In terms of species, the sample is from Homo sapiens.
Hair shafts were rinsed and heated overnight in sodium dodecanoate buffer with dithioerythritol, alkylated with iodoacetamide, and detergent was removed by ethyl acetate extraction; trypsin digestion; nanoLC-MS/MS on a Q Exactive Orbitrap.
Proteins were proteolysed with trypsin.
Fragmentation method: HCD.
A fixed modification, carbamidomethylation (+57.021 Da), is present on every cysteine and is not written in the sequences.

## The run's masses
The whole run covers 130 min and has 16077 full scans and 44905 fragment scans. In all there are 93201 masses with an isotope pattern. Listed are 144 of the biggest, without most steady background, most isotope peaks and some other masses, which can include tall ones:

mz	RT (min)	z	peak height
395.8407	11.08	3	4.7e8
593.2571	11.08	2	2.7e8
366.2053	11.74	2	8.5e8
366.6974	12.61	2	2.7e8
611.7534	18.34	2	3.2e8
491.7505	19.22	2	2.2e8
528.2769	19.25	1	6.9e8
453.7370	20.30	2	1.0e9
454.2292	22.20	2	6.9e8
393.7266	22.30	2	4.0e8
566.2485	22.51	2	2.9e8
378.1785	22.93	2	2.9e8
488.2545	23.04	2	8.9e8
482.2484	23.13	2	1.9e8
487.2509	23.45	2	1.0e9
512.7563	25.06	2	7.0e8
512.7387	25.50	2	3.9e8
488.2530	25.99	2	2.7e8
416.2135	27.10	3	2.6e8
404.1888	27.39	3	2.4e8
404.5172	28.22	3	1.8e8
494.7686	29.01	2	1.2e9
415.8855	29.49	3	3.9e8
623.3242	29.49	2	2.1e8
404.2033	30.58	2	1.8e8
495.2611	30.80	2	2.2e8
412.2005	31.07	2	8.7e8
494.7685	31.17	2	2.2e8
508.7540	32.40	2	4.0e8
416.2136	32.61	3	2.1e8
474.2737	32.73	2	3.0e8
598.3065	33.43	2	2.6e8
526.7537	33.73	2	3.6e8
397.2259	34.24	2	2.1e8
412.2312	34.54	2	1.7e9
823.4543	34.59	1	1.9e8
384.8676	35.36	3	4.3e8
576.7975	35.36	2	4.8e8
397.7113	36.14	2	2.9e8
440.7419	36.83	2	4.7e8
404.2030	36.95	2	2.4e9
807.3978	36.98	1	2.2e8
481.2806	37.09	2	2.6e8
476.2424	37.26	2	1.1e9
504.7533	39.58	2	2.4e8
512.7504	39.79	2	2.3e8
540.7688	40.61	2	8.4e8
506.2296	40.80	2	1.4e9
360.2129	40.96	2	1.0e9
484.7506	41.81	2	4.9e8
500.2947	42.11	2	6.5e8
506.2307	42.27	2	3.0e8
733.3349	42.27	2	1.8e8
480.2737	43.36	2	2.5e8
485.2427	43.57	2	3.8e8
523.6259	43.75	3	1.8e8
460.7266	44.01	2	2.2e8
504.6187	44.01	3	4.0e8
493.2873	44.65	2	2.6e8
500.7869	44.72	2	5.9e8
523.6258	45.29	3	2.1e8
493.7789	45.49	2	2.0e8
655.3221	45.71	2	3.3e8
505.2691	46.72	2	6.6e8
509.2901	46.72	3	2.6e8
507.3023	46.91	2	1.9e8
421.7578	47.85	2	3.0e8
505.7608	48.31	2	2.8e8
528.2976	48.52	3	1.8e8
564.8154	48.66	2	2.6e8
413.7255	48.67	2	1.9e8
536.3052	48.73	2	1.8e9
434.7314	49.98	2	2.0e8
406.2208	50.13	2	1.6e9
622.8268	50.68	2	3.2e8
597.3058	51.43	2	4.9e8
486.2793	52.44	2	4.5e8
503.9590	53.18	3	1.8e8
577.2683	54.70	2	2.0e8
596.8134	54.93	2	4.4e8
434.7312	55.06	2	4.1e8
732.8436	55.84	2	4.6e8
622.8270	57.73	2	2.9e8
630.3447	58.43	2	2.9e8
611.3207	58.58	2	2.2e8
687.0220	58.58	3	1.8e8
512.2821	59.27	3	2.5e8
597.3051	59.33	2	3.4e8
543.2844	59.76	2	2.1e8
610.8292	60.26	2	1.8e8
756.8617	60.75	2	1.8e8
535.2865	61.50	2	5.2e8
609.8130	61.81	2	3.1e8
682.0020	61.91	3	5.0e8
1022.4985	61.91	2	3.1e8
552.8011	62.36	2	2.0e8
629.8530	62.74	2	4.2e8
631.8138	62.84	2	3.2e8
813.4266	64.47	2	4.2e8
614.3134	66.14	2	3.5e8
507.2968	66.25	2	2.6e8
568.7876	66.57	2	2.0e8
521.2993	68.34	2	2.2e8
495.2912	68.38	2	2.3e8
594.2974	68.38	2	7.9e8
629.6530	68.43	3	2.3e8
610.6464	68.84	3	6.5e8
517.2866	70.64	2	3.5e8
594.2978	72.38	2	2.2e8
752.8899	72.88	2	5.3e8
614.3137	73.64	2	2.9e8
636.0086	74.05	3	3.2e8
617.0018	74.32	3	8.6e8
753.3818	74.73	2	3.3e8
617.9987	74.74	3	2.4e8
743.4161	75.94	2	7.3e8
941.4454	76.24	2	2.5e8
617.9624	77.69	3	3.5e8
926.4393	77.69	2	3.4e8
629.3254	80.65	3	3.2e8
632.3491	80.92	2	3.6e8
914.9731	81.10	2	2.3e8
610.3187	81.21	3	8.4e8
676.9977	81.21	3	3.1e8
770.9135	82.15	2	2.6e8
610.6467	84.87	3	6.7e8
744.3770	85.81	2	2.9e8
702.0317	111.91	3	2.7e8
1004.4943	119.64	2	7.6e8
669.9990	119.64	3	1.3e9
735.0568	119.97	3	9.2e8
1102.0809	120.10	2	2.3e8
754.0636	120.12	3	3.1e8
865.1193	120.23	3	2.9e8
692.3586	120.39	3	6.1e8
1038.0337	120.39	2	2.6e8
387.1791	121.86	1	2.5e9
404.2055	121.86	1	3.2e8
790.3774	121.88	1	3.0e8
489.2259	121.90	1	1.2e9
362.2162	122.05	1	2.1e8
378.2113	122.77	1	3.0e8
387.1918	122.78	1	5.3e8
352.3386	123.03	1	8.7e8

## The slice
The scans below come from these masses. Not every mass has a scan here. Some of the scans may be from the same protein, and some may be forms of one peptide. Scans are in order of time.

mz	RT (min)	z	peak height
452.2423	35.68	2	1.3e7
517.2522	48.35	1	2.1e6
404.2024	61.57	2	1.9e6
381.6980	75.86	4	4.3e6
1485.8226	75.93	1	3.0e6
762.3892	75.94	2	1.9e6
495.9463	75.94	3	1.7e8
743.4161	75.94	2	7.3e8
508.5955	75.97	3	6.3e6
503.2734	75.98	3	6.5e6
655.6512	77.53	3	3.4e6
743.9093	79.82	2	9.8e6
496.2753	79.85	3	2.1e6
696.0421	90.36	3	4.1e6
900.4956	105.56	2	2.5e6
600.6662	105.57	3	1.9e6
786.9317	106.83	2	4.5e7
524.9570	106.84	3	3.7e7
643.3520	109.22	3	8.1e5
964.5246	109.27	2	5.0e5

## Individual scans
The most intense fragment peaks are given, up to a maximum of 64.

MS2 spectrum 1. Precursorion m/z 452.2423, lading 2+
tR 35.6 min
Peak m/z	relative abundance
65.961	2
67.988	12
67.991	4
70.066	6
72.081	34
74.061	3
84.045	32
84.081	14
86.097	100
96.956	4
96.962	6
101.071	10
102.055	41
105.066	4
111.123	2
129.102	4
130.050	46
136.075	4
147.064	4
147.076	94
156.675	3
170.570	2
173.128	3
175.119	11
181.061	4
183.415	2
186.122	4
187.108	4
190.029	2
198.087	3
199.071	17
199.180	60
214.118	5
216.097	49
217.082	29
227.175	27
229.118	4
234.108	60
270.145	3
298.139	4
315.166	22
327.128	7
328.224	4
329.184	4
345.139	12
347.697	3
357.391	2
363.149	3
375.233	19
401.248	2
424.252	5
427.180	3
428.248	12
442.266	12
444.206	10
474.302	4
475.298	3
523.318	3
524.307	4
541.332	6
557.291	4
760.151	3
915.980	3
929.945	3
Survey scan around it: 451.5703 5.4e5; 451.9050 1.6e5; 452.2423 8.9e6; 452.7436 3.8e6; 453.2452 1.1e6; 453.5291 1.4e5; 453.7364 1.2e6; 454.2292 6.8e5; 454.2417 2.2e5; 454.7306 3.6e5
Peak labels:
| m/z | ion |
|---|---|
| 147.076 | y1 |
| 234.108 | y2 |
| 363.149 | y3 |
| 227.175 | b2 |
| 328.224 | b3 |
| 442.266 | b4 |
| 541.332 | b5 |
| 130.050 | y1-17 |
| 216.097 | y2-18 |
| 217.082 | y2-17 |
| 345.139 | y3-18 |
| 444.206 | y4-18 |
| 424.252 | b4-18 |
| 523.318 | b5-18 |
| 524.307 | b5-17 |
| 199.180 | a2 |
| 186.122 | NV-28 internal |
| 214.118 | NV internal |
| 229.118 | VE internal |
| 315.166 | TNV internal |
| 329.184 | ITN internal |
| 428.248 | ITNV internal |
| 72.081 | immonium V |
| 74.061 | immonium T |
| 84.045 | immonium E-18 |
| 86.097 | immonium L/I |
| 101.071 | immonium Q |
| 102.055 | immonium E |
Likeliest peptide: LITNVESQ
Posterior probability: 99%

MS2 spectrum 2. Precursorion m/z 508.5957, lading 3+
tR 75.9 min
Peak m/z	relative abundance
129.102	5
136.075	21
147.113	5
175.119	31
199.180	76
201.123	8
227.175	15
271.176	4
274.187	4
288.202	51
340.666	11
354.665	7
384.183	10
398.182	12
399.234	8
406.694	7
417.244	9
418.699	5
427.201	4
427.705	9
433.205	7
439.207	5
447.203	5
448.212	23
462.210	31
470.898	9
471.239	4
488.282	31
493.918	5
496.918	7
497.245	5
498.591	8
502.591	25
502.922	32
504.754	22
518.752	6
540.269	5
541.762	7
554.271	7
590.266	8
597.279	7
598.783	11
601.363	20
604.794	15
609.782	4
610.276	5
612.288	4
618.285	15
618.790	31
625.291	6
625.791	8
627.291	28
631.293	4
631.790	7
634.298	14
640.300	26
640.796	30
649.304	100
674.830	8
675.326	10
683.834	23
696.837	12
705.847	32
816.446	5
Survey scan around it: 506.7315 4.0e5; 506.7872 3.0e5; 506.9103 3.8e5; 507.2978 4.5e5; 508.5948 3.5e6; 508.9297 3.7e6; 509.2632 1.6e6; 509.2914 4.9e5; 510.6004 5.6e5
Peak labels: none
Likeliest peptide: unassigned

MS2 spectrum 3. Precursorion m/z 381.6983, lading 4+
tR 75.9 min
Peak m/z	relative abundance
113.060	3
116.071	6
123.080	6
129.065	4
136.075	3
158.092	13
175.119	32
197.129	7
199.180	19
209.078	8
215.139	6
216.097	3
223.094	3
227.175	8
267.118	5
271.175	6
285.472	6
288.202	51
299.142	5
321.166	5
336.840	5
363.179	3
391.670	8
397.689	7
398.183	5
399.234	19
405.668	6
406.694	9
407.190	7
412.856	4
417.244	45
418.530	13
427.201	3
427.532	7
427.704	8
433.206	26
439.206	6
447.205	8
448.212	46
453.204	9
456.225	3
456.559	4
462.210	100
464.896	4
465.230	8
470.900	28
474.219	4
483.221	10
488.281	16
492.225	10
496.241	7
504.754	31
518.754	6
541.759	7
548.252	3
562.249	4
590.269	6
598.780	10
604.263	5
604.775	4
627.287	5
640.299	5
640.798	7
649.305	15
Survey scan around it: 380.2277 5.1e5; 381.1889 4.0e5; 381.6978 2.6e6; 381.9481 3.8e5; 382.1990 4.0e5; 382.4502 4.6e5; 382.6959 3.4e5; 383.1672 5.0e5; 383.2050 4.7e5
Peak labels:
| m/z | ion |
|---|---|
| 175.119 | y1 |
| 288.202 | y2 |
| 417.244 | y3 |
| 488.281 | y4 |
| 492.225 | y8(2+) |
| 541.759 | y9(2+) |
| 598.780 | y10(2+) |
| 649.305 | y11(2+) |
| 227.175 | b2 |
| 158.092 | y1-17 |
| 271.175 | y2-17 |
| 399.234 | y3-18 |
| 483.221 | y8-18(2+) |
| 590.269 | y10-17(2+) |
| 640.299 | y11-18(2+) |
| 199.180 | a2 |
| 640.798 | y11-18(2+) M+1 |
Likeliest peptide: LITNVESQLAEIR with a calcium ion in place of two protons (+37.947 Da); the site is not settled
Posterior probability: 90%

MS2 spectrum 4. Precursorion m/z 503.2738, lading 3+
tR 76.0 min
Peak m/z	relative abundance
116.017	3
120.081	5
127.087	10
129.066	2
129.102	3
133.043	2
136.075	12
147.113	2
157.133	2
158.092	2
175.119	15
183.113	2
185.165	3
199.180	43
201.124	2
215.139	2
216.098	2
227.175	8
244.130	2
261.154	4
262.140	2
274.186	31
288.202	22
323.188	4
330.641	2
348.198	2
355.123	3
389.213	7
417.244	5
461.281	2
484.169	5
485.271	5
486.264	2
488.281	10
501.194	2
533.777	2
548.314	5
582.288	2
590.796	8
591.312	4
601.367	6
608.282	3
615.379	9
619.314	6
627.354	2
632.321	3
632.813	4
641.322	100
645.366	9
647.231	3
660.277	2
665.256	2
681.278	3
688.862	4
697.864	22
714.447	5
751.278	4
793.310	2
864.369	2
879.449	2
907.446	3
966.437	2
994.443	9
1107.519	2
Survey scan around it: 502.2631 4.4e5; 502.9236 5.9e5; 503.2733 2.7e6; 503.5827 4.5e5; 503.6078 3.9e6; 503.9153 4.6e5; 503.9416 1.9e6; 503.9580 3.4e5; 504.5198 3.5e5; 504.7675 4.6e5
Against scan 3, this peptide measures about 15.96 Da lighter. Shared peaks include scan 3's b2, y1, y2, y3 and y4. Moved by the same mass, divided by the ion's charge: that scan's y9(2+) to 533.777, y10(2+) to 590.796, y11(2+) to 641.322.
Peak labels:
| m/z | ion |
|---|---|
| 175.119 | y1 |
| 288.202 | y2 |
| 417.244 | y3 |
| 488.281 | y4 |
| 601.367 | y5 |
| 533.777 | y9(2+) |
| 590.796 | y10(2+) |
| 641.322 | y11(2+) |
| 697.864 | y12(2+) |
| 227.175 | b2 |
| 907.446 | b8 |
| 158.092 | y1-17 |
| 582.288 | y10-17(2+) |
| 632.321 | y11-18(2+) |
| 632.813 | y11-17(2+) |
| 688.862 | y12-18(2+) |
| 199.180 | a2 |
| 879.449 | a8 |
| 215.139 | IT internal |
| 216.098 | TN internal |
Likeliest peptide: LITNVESQLAEIR + a sodium ion in place of a proton (+21.982 Da) (site open)
Posterior probability: 90%

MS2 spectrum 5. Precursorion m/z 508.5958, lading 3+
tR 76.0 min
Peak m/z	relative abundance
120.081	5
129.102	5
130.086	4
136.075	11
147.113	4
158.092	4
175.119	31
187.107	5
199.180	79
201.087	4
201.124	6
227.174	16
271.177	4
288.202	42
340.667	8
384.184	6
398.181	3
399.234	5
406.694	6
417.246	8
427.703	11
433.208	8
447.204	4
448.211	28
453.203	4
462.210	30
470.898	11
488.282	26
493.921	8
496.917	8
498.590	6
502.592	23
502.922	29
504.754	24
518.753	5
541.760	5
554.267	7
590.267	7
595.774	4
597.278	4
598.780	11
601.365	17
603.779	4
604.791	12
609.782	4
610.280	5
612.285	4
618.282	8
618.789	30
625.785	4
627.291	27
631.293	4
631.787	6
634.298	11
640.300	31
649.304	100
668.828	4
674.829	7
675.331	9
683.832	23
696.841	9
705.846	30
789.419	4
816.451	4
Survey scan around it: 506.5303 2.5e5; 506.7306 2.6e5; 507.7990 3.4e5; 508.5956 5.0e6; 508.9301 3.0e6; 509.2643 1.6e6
The same neutral mass as scan 3, in a different charge state and at about the same time. Recurring here: that scan's b2, y1, y2, y3, y4, y9(2+), y10(2+) and y11(2+).
Peak labels:
| m/z | ion |
|---|---|
| 175.119 | y1 |
| 288.202 | y2 |
| 417.246 | y3 |
| 488.282 | y4 |
| 601.365 | y5 |
| 816.451 | y7 |
| 541.760 | y9(2+) |
| 598.780 | y10(2+) |
| 649.304 | y11(2+) |
| 433.208 | y11(3+) |
| 705.846 | y12(2+) |
| 470.898 | y12(3+) |
| 227.174 | b2 |
| 158.092 | y1-17 |
| 271.177 | y2-17 |
| 399.234 | y3-18 |
| 590.267 | y10-17(2+) |
| 640.300 | y11-18(2+) |
| 696.841 | y12-18(2+) |
| 199.180 | a2 |
| 502.592 | precursor-18(3+) |
| 502.922 | precursor-17(3+) |
| 201.087 | AE internal |
Likeliest peptide: LITNVESQLAEIR with a calcium ion in place of two protons (+37.947 Da); the site is not settled
Posterior probability: 90%

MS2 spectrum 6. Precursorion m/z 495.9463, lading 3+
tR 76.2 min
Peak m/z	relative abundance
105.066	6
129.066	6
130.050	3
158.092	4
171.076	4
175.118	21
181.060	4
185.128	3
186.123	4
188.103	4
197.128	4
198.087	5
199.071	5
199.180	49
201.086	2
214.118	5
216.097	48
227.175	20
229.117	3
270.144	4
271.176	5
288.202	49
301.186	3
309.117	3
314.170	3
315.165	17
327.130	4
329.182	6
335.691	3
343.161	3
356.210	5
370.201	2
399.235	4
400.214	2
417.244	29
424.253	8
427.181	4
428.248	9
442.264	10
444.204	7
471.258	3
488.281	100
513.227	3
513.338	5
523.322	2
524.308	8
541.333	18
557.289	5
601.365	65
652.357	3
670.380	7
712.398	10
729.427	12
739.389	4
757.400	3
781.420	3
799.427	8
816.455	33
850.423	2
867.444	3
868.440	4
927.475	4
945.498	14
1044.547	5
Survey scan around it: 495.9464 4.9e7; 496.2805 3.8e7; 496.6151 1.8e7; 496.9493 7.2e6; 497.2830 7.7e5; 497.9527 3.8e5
Against scan 4, the neutral mass is about 21.98 Da lighter. The peaks in common include that scan's b2, y1, y2, y3, y4 and y5.
Peak labels:
| m/z | ion |
|---|---|
| 175.118 | y1 |
| 288.202 | y2 |
| 417.244 | y3 |
| 488.281 | y4 |
| 601.365 | y5 |
| 301.186 | y5(2+) |
| 729.427 | y6 |
| 816.455 | y7 |
| 945.498 | y8 |
| 227.175 | b2 |
| 442.264 | b4 |
| 541.333 | b5 |
| 670.380 | b6 |
| 757.400 | b7 |
| 158.092 | y1-17 |
| 271.176 | y2-17 |
| 399.235 | y3-18 |
| 400.214 | y3-17 |
| 471.258 | y4-17 |
| 712.398 | y6-17 |
| 356.210 | y6-18(2+) |
| 799.427 | y7-17 |
| 424.253 | b4-18 |
| 523.322 | b5-18 |
| 524.308 | b5-17 |
| 868.440 | b8-17 |
| 199.180 | a2 |
| 513.338 | a5 |
| 185.128 | LA internal |
| 186.123 | NV-28 internal |
| 188.103 | TN-28 internal |
| 198.087 | TN-18 internal |
| 201.086 | AE internal |
| 214.118 | NV internal |
| 216.097 | TN internal |
| 229.117 | VE internal |
| 314.170 | LAE internal |
| 315.165 | TNV internal |
| 329.182 | ITN internal |
| 343.161 | NVE internal |
| 428.248 | ITNV internal |
| 444.204 | TNVE internal |
Likeliest peptide: LITNVESQLAEIR
Posterior probability: 99%

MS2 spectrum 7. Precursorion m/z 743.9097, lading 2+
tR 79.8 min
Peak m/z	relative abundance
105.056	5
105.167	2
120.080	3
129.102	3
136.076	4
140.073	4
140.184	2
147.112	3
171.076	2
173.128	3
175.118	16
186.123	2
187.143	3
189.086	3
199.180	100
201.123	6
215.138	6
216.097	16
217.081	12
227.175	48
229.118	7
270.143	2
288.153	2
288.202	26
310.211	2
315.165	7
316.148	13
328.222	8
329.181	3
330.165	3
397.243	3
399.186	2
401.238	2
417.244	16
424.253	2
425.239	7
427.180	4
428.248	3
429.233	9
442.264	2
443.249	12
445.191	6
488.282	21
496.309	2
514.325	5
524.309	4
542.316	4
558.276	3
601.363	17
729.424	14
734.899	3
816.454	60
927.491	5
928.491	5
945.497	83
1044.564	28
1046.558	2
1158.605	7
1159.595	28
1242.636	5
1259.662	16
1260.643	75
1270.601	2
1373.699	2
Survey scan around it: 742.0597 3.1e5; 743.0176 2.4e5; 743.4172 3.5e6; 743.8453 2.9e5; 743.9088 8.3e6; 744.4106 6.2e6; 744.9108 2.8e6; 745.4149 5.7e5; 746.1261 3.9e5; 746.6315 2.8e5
Against scan 6, this peptide measures about 0.99 Da heavier. Recurring here: scan 6's y1, y2, y3, y4, y5, y6, y7 and y8. Shifted by that mass: that scan's b4 to 443.249, b5 to 542.316.
Peak labels:
| m/z | ion |
|---|---|
| 175.118 | y1 |
| 288.202 | y2 |
| 417.244 | y3 |
| 488.282 | y4 |
| 601.363 | y5 |
| 729.424 | y6 |
| 816.454 | y7 |
| 945.497 | y8 |
| 1044.564 | y9 |
| 1159.595 | y10 |
| 1260.643 | y11 |
| 227.175 | b2 |
| 328.222 | b3 |
| 443.249 | b4 |
| 542.316 | b5 |
| 927.491 | y8-18 |
| 1242.636 | y11-18 |
| 310.211 | b3-18 |
| 425.239 | b4-18 |
| 524.309 | b5-18 |
| 199.180 | a2 |
| 514.325 | a5 |
| 734.899 | precursor-18(2+) |
| 187.143 | IT-28 internal |
| 189.086 | TN(deam)-28 internal |
| 201.123 | VE-28 internal |
| 215.138 | IT internal |
| 216.097 | SQ internal |
| 217.081 | TN(deam) internal |
| 229.118 | VE internal |
| 316.148 | TN(deam)V internal |
| 329.181 | SQL internal |
| 330.165 | ITN(deam) internal |
| 429.233 | ITN(deam)V internal |
| 445.191 | TN(deam)VE internal |
| 928.491 | y8-18 M+1 |
Likeliest peptide: LITN(deam)VESQLAEIR
Posterior probability: 99%

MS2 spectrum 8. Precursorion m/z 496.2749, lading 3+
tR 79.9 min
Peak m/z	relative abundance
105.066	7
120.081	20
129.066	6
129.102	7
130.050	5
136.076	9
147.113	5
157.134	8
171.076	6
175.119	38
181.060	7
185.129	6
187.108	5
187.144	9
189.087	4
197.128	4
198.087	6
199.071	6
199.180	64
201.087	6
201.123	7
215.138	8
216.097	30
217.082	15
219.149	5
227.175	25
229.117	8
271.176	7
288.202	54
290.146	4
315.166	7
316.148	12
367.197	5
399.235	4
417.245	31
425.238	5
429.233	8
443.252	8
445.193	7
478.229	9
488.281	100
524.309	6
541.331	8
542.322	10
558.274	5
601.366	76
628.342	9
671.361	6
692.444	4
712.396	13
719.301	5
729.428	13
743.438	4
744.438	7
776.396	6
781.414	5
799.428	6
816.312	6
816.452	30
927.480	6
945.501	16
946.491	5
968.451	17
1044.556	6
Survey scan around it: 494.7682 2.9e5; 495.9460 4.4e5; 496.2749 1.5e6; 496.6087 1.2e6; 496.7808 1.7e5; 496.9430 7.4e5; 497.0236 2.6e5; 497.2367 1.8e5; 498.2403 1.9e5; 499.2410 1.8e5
Same neutral mass as scan 7, at another charge and at about the same time. The peaks in common include that scan's y2, y3, y4, y5, y6, y7, y8 and y9.
Peak labels:
| m/z | ion |
|---|---|
| 175.119 | y1 |
| 288.202 | y2 |
| 417.245 | y3 |
| 488.281 | y4 |
| 601.366 | y5 |
| 729.428 | y6 |
| 816.452 | y7 |
| 945.501 | y8 |
| 1044.556 | y9 |
| 227.175 | b2 |
| 443.252 | b4 |
| 542.322 | b5 |
| 671.361 | b6 |
| 271.176 | y2-17 |
| 399.235 | y3-18 |
| 712.396 | y6-17 |
| 799.428 | y7-17 |
| 927.480 | y8-18 |
| 425.238 | b4-18 |
| 524.309 | b5-18 |
| 199.180 | a2 |
| 157.134 | LA-28 internal |
| 185.129 | LA internal |
| 187.144 | IT-28 internal |
| 189.087 | TN(deam)-28 internal |
| 197.128 | IT-18 internal |
| 198.087 | SQ-18 internal |
| 199.071 | TN(deam)-18 internal |
| 201.087 | AE internal |
| 201.123 | VE-28 internal |
| 215.138 | IT internal |
| 216.097 | SQ internal |
| 217.082 | TN(deam) internal |
| 229.117 | VE internal |
| 316.148 | TN(deam)V internal |
| 429.233 | ITN(deam)V internal |
| 445.193 | TN(deam)VE internal |
Likeliest peptide: LITN(deam)VESQLAEIR
Posterior probability: 95%

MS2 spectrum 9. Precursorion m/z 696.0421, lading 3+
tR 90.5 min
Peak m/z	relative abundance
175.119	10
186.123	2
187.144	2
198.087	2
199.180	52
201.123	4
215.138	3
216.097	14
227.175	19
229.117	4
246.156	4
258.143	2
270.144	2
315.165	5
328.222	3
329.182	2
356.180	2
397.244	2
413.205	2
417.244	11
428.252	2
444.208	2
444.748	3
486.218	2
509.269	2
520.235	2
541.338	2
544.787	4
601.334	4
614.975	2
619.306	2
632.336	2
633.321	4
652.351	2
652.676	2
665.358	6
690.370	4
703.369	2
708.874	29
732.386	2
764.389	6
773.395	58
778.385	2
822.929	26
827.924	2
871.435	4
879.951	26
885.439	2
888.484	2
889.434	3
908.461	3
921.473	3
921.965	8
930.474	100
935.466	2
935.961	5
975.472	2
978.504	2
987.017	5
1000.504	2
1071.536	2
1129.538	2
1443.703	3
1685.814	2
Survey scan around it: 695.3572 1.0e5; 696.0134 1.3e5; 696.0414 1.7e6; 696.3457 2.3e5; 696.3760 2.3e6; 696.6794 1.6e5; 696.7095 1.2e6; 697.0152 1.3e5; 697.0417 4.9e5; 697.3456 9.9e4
Compared with scan 6, this peptide measures about 600.29 Da heavier. Shared peaks include that scan's b2, b5 and y1. Shifted by that mass, divided by the ion's charge: scan 6's y2 to 888.484 (y7 here), y5(2+) to 601.334 (y10(2+) here).
Peak labels:
| m/z | ion |
|---|---|
| 175.119 | y1 |
| 417.244 | y3 |
| 619.306 | y5 |
| 888.484 | y7 |
| 444.748 | y7(2+) |
| 509.269 | y8(2+) |
| 544.787 | y9(2+) |
| 601.334 | y10(2+) |
| 665.358 | y11(2+) |
| 708.874 | y12(2+) |
| 773.395 | y13(2+) |
| 822.929 | y14(2+) |
| 879.951 | y15(2+) |
| 930.474 | y16(2+) |
| 987.017 | y17(2+) |
| 227.175 | b2 |
| 328.222 | b3 |
| 541.338 | b5 |
| 1000.504 | y8-17 |
| 1071.536 | y9-17 |
| 764.389 | y13-18(2+) |
| 871.435 | y15-17(2+) |
| 921.473 | y16-18(2+) |
| 921.965 | y16-17(2+) |
| 978.504 | y17-17(2+) |
| 199.180 | a2 |
| 690.370 | precursor-17(3+) |
| 187.144 | IT-28 internal |
| 198.087 | TN-18 internal |
| 201.123 | VE-28 internal |
| 215.138 | IT internal |
| 216.097 | TN internal |
| 229.117 | VE internal |
| 315.165 | TNV internal |
| 329.182 | ITN internal |
| 428.252 | ITNV internal |
| 444.208 | TNVE internal |
Likeliest peptide: LITNVESQLAEIRSDLER
Posterior probability: 99%

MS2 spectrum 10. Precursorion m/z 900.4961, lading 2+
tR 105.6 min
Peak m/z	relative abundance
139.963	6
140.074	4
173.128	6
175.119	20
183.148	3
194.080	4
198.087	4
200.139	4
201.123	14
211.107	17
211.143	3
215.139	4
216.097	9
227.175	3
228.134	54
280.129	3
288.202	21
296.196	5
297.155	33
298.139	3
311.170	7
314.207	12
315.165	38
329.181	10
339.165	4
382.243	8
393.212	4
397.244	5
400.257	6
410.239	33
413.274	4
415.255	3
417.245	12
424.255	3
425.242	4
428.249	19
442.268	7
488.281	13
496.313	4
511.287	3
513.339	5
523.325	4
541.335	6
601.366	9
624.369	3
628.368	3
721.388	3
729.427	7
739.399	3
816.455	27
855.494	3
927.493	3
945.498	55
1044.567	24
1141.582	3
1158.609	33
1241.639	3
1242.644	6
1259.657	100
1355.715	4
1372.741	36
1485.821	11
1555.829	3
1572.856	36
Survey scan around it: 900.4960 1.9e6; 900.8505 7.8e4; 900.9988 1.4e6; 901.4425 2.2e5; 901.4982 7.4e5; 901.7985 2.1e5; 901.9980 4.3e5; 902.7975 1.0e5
Against scan 6, this peptide measures about 314.16 Da heavier. Recurring here: that scan's y1, y2, y3, y4, y5, y6, y7 and y8. Shifted by that mass: that scan's b2 to 541.335 (b5 here), b5 to 855.494 (b8 here).
Peak labels:
| m/z | ion |
|---|---|
| 175.119 | y1 |
| 288.202 | y2 |
| 417.245 | y3 |
| 488.281 | y4 |
| 601.366 | y5 |
| 729.427 | y6 |
| 816.455 | y7 |
| 945.498 | y8 |
| 1044.567 | y9 |
| 1158.609 | y10 |
| 1259.657 | y11 |
| 1372.741 | y12 |
| 1485.821 | y13 |
| 1572.856 | y14 |
| 228.134 | b2 |
| 315.165 | b3 |
| 428.249 | b4 |
| 541.335 | b5 |
| 855.494 | b8 |
| 927.493 | y8-18 |
| 1141.582 | y10-17 |
| 1241.639 | y11-18 |
| 1355.715 | y12-17 |
| 1555.829 | y14-17 |
| 211.107 | b2-17 |
| 297.155 | b3-18 |
| 298.139 | b3-17 |
| 410.239 | b4-18 |
| 523.325 | b5-18 |
| 624.369 | b6-18 |
| 739.399 | b7-17 |
| 200.139 | a2 |
| 400.257 | a4 |
| 513.339 | a5 |
| 173.128 | SL-28 internal |
| 198.087 | QS-18 internal |
| 201.123 | SL internal |
| 215.139 | IT internal |
| 216.097 | QS internal |
| 227.175 | LI internal |
| 296.196 | SLI-18 internal |
| 311.170 | QSL-18 internal |
| 314.207 | SLI internal |
| 329.181 | QSL internal |
| 415.255 | SLIT internal |
| 442.268 | QSLI internal |
Likeliest peptide: VQSLITNVESQLAEIR
Posterior probability: 99%

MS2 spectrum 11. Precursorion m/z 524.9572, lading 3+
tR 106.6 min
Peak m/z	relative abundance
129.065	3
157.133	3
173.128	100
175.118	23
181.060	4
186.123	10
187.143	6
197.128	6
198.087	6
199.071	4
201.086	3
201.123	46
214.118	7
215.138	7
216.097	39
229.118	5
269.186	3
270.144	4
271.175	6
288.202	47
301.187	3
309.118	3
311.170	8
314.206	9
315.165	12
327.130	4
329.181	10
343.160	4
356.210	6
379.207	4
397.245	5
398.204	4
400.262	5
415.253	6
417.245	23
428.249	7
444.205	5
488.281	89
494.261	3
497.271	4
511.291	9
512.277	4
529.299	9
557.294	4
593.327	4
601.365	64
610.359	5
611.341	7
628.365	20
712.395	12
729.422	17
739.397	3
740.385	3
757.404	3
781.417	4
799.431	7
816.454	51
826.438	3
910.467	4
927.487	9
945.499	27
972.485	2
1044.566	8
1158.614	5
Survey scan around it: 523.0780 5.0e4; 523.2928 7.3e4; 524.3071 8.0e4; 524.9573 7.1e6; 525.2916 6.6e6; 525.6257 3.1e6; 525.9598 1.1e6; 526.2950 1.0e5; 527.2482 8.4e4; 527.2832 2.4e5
Relative to scan 6, the neutral mass is about 87.03 Da heavier. The peaks in common include that scan's y2, y3, y4, y5, y5(2+), y6, y7 and y8. Shifted by that mass: that scan's b2 to 314.206 (b3 here), b4 to 529.299 (b5 here), b5 to 628.365 (b6 here), b6 to 757.404 (b7 here).
Peak labels:
| m/z | ion |
|---|---|
| 175.118 | y1 |
| 288.202 | y2 |
| 417.245 | y3 |
| 488.281 | y4 |
| 601.365 | y5 |
| 301.187 | y5(2+) |
| 729.422 | y6 |
| 816.454 | y7 |
| 945.499 | y8 |
| 1044.566 | y9 |
| 1158.614 | y10 |
| 201.123 | b2 |
| 314.206 | b3 |
| 415.253 | b4 |
| 529.299 | b5 |
| 628.365 | b6 |
| 757.404 | b7 |
| 271.175 | y2-17 |
| 712.395 | y6-17 |
| 356.210 | y6-18(2+) |
| 799.431 | y7-17 |
| 927.487 | y8-18 |
| 397.245 | b4-18 |
| 511.291 | b5-18 |
| 610.359 | b6-18 |
| 611.341 | b6-17 |
| 739.397 | b7-18 |
| 740.385 | b7-17 |
| 173.128 | a2 |
| 186.123 | NV-28 internal |
| 187.143 | IT-28 internal |
| 197.128 | IT-18 internal |
| 198.087 | TN-18 internal |
| 201.086 | AE internal |
| 214.118 | NV internal |
| 215.138 | IT internal |
| 216.097 | TN internal |
| 229.118 | VE internal |
| 311.170 | ITN-18 internal |
| 315.165 | TNV internal |
| 329.181 | ITN internal |
| 343.160 | NVE internal |
| 428.249 | ITNV internal |
| 444.205 | TNVE internal |
Likeliest peptide: SLITNVESQLAEIR
Posterior probability: 99%

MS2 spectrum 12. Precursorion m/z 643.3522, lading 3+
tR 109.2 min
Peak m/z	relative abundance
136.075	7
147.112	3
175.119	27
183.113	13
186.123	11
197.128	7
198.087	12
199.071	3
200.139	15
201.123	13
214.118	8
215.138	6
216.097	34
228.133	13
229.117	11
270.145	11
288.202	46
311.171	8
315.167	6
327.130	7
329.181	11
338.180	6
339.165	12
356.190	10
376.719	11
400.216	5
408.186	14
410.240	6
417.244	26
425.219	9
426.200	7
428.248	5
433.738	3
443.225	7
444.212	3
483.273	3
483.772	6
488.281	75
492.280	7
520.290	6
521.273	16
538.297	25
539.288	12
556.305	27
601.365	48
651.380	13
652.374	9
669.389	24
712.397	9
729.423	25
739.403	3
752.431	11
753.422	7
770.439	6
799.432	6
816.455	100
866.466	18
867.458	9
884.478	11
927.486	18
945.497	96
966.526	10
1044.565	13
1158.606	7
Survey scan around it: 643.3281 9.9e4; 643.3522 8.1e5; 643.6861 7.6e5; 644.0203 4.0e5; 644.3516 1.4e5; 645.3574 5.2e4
Compared with scan 10, the neutral mass is about 128.06 Da heavier. The peaks in common include that scan's y3, y4, y5, y6, y7, y8, y9 and y10. Shifted by that mass: scan 10's b2 to 356.190 (b3 here), b3 to 443.225 (b4 here), b4 to 556.305 (b5 here), b5 to 669.389 (b6 here).
Peak labels:
| m/z | ion |
|---|---|
| 175.119 | y1 |
| 288.202 | y2 |
| 417.244 | y3 |
| 488.281 | y4 |
| 601.365 | y5 |
| 729.423 | y6 |
| 816.455 | y7 |
| 945.497 | y8 |
| 1044.565 | y9 |
| 1158.606 | y10 |
| 228.133 | b2 |
| 356.190 | b3 |
| 443.225 | b4 |
| 556.305 | b5 |
| 669.389 | b6 |
| 770.439 | b7 |
| 884.478 | b8 |
| 400.216 | y3-17 |
| 712.397 | y6-17 |
| 799.432 | y7-17 |
| 927.486 | y8-18 |
| 338.180 | b3-18 |
| 339.165 | b3-17 |
| 426.200 | b4-17 |
| 538.297 | b5-18 |
| 651.380 | b6-18 |
| 752.431 | b7-18 |
| 866.466 | b8-18 |
| 867.458 | b8-17 |
| 966.526 | b9-17 |
| 200.139 | a2 |
| 183.113 | SL-18 internal |
| 186.123 | NV-28 internal |
| 197.128 | IT-18 internal |
| 198.087 | QS-18 internal |
| 201.123 | SL internal |
| 214.118 | NV internal |
| 215.138 | IT internal |
| 216.097 | QS internal |
| 229.117 | VE internal |
| 311.171 | QSL-18 internal |
| 315.167 | VQS internal |
| 329.181 | QSL internal |
| 428.248 | VQSL internal |
Likeliest peptide: QVQSLITNVESQLAEIR
Posterior probability: 99%

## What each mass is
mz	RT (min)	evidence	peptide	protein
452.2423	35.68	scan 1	LITNVESQ	KRT33B (or a close relative)
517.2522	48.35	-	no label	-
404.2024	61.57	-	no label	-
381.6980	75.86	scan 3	LITNVESQLAEIR with a calcium ion in place of two protons (+37.947 Da) (unlocalised)	KRT33B (or a close relative)
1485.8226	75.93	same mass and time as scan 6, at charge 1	LITNVESQLAEIR	KRT33B (or a close relative)
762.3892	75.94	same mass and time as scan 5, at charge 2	LITNVESQLAEIR, carrying a calcium ion in place of two protons (+37.947 Da) at an undetermined site	KRT33B (or a close relative)
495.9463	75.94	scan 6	LITNVESQLAEIR	KRT33B (or a close relative)
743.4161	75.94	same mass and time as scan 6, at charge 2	LITNVESQLAEIR	KRT33B (or a close relative)
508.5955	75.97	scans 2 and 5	LITNVESQLAEIR with a calcium ion in place of two protons (+37.947 Da) (unlocalised)	KRT33B (or a close relative)
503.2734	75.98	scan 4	LITNVESQLAEIR plus a sodium ion in place of a proton (+21.982 Da), site not determined	KRT33B (or a close relative)
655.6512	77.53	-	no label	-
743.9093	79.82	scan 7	LITN(deam)VESQLAEIR	KRT33B (or a close relative)
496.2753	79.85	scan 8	LITN(deam)VESQLAEIR	KRT33B (or a close relative)
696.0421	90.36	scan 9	LITNVESQLAEIRSDLER	KRT33B (or a close relative)
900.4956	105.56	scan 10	VQSLITNVESQLAEIR	KRT33B (or a close relative)
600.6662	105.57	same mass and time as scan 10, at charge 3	VQSLITNVESQLAEIR	KRT33B (or a close relative)
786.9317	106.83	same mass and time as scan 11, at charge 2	SLITNVESQLAEIR	KRT33B (or a close relative)
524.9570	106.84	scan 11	SLITNVESQLAEIR	KRT33B (or a close relative)
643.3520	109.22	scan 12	QVQSLITNVESQLAEIR	KRT33B (or a close relative)
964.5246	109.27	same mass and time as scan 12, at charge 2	QVQSLITNVESQLAEIR	KRT33B (or a close relative)

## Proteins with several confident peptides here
- Scans 1, 3, 4, 5, 6, 7, 8, 9, 10, 11 and 12: 6 peptides of Keratin, type I cuticular Ha3-II (KRT33B, Q14525). These scans cover residues 313-334 of its 404 residues. Each could also come from a close relative.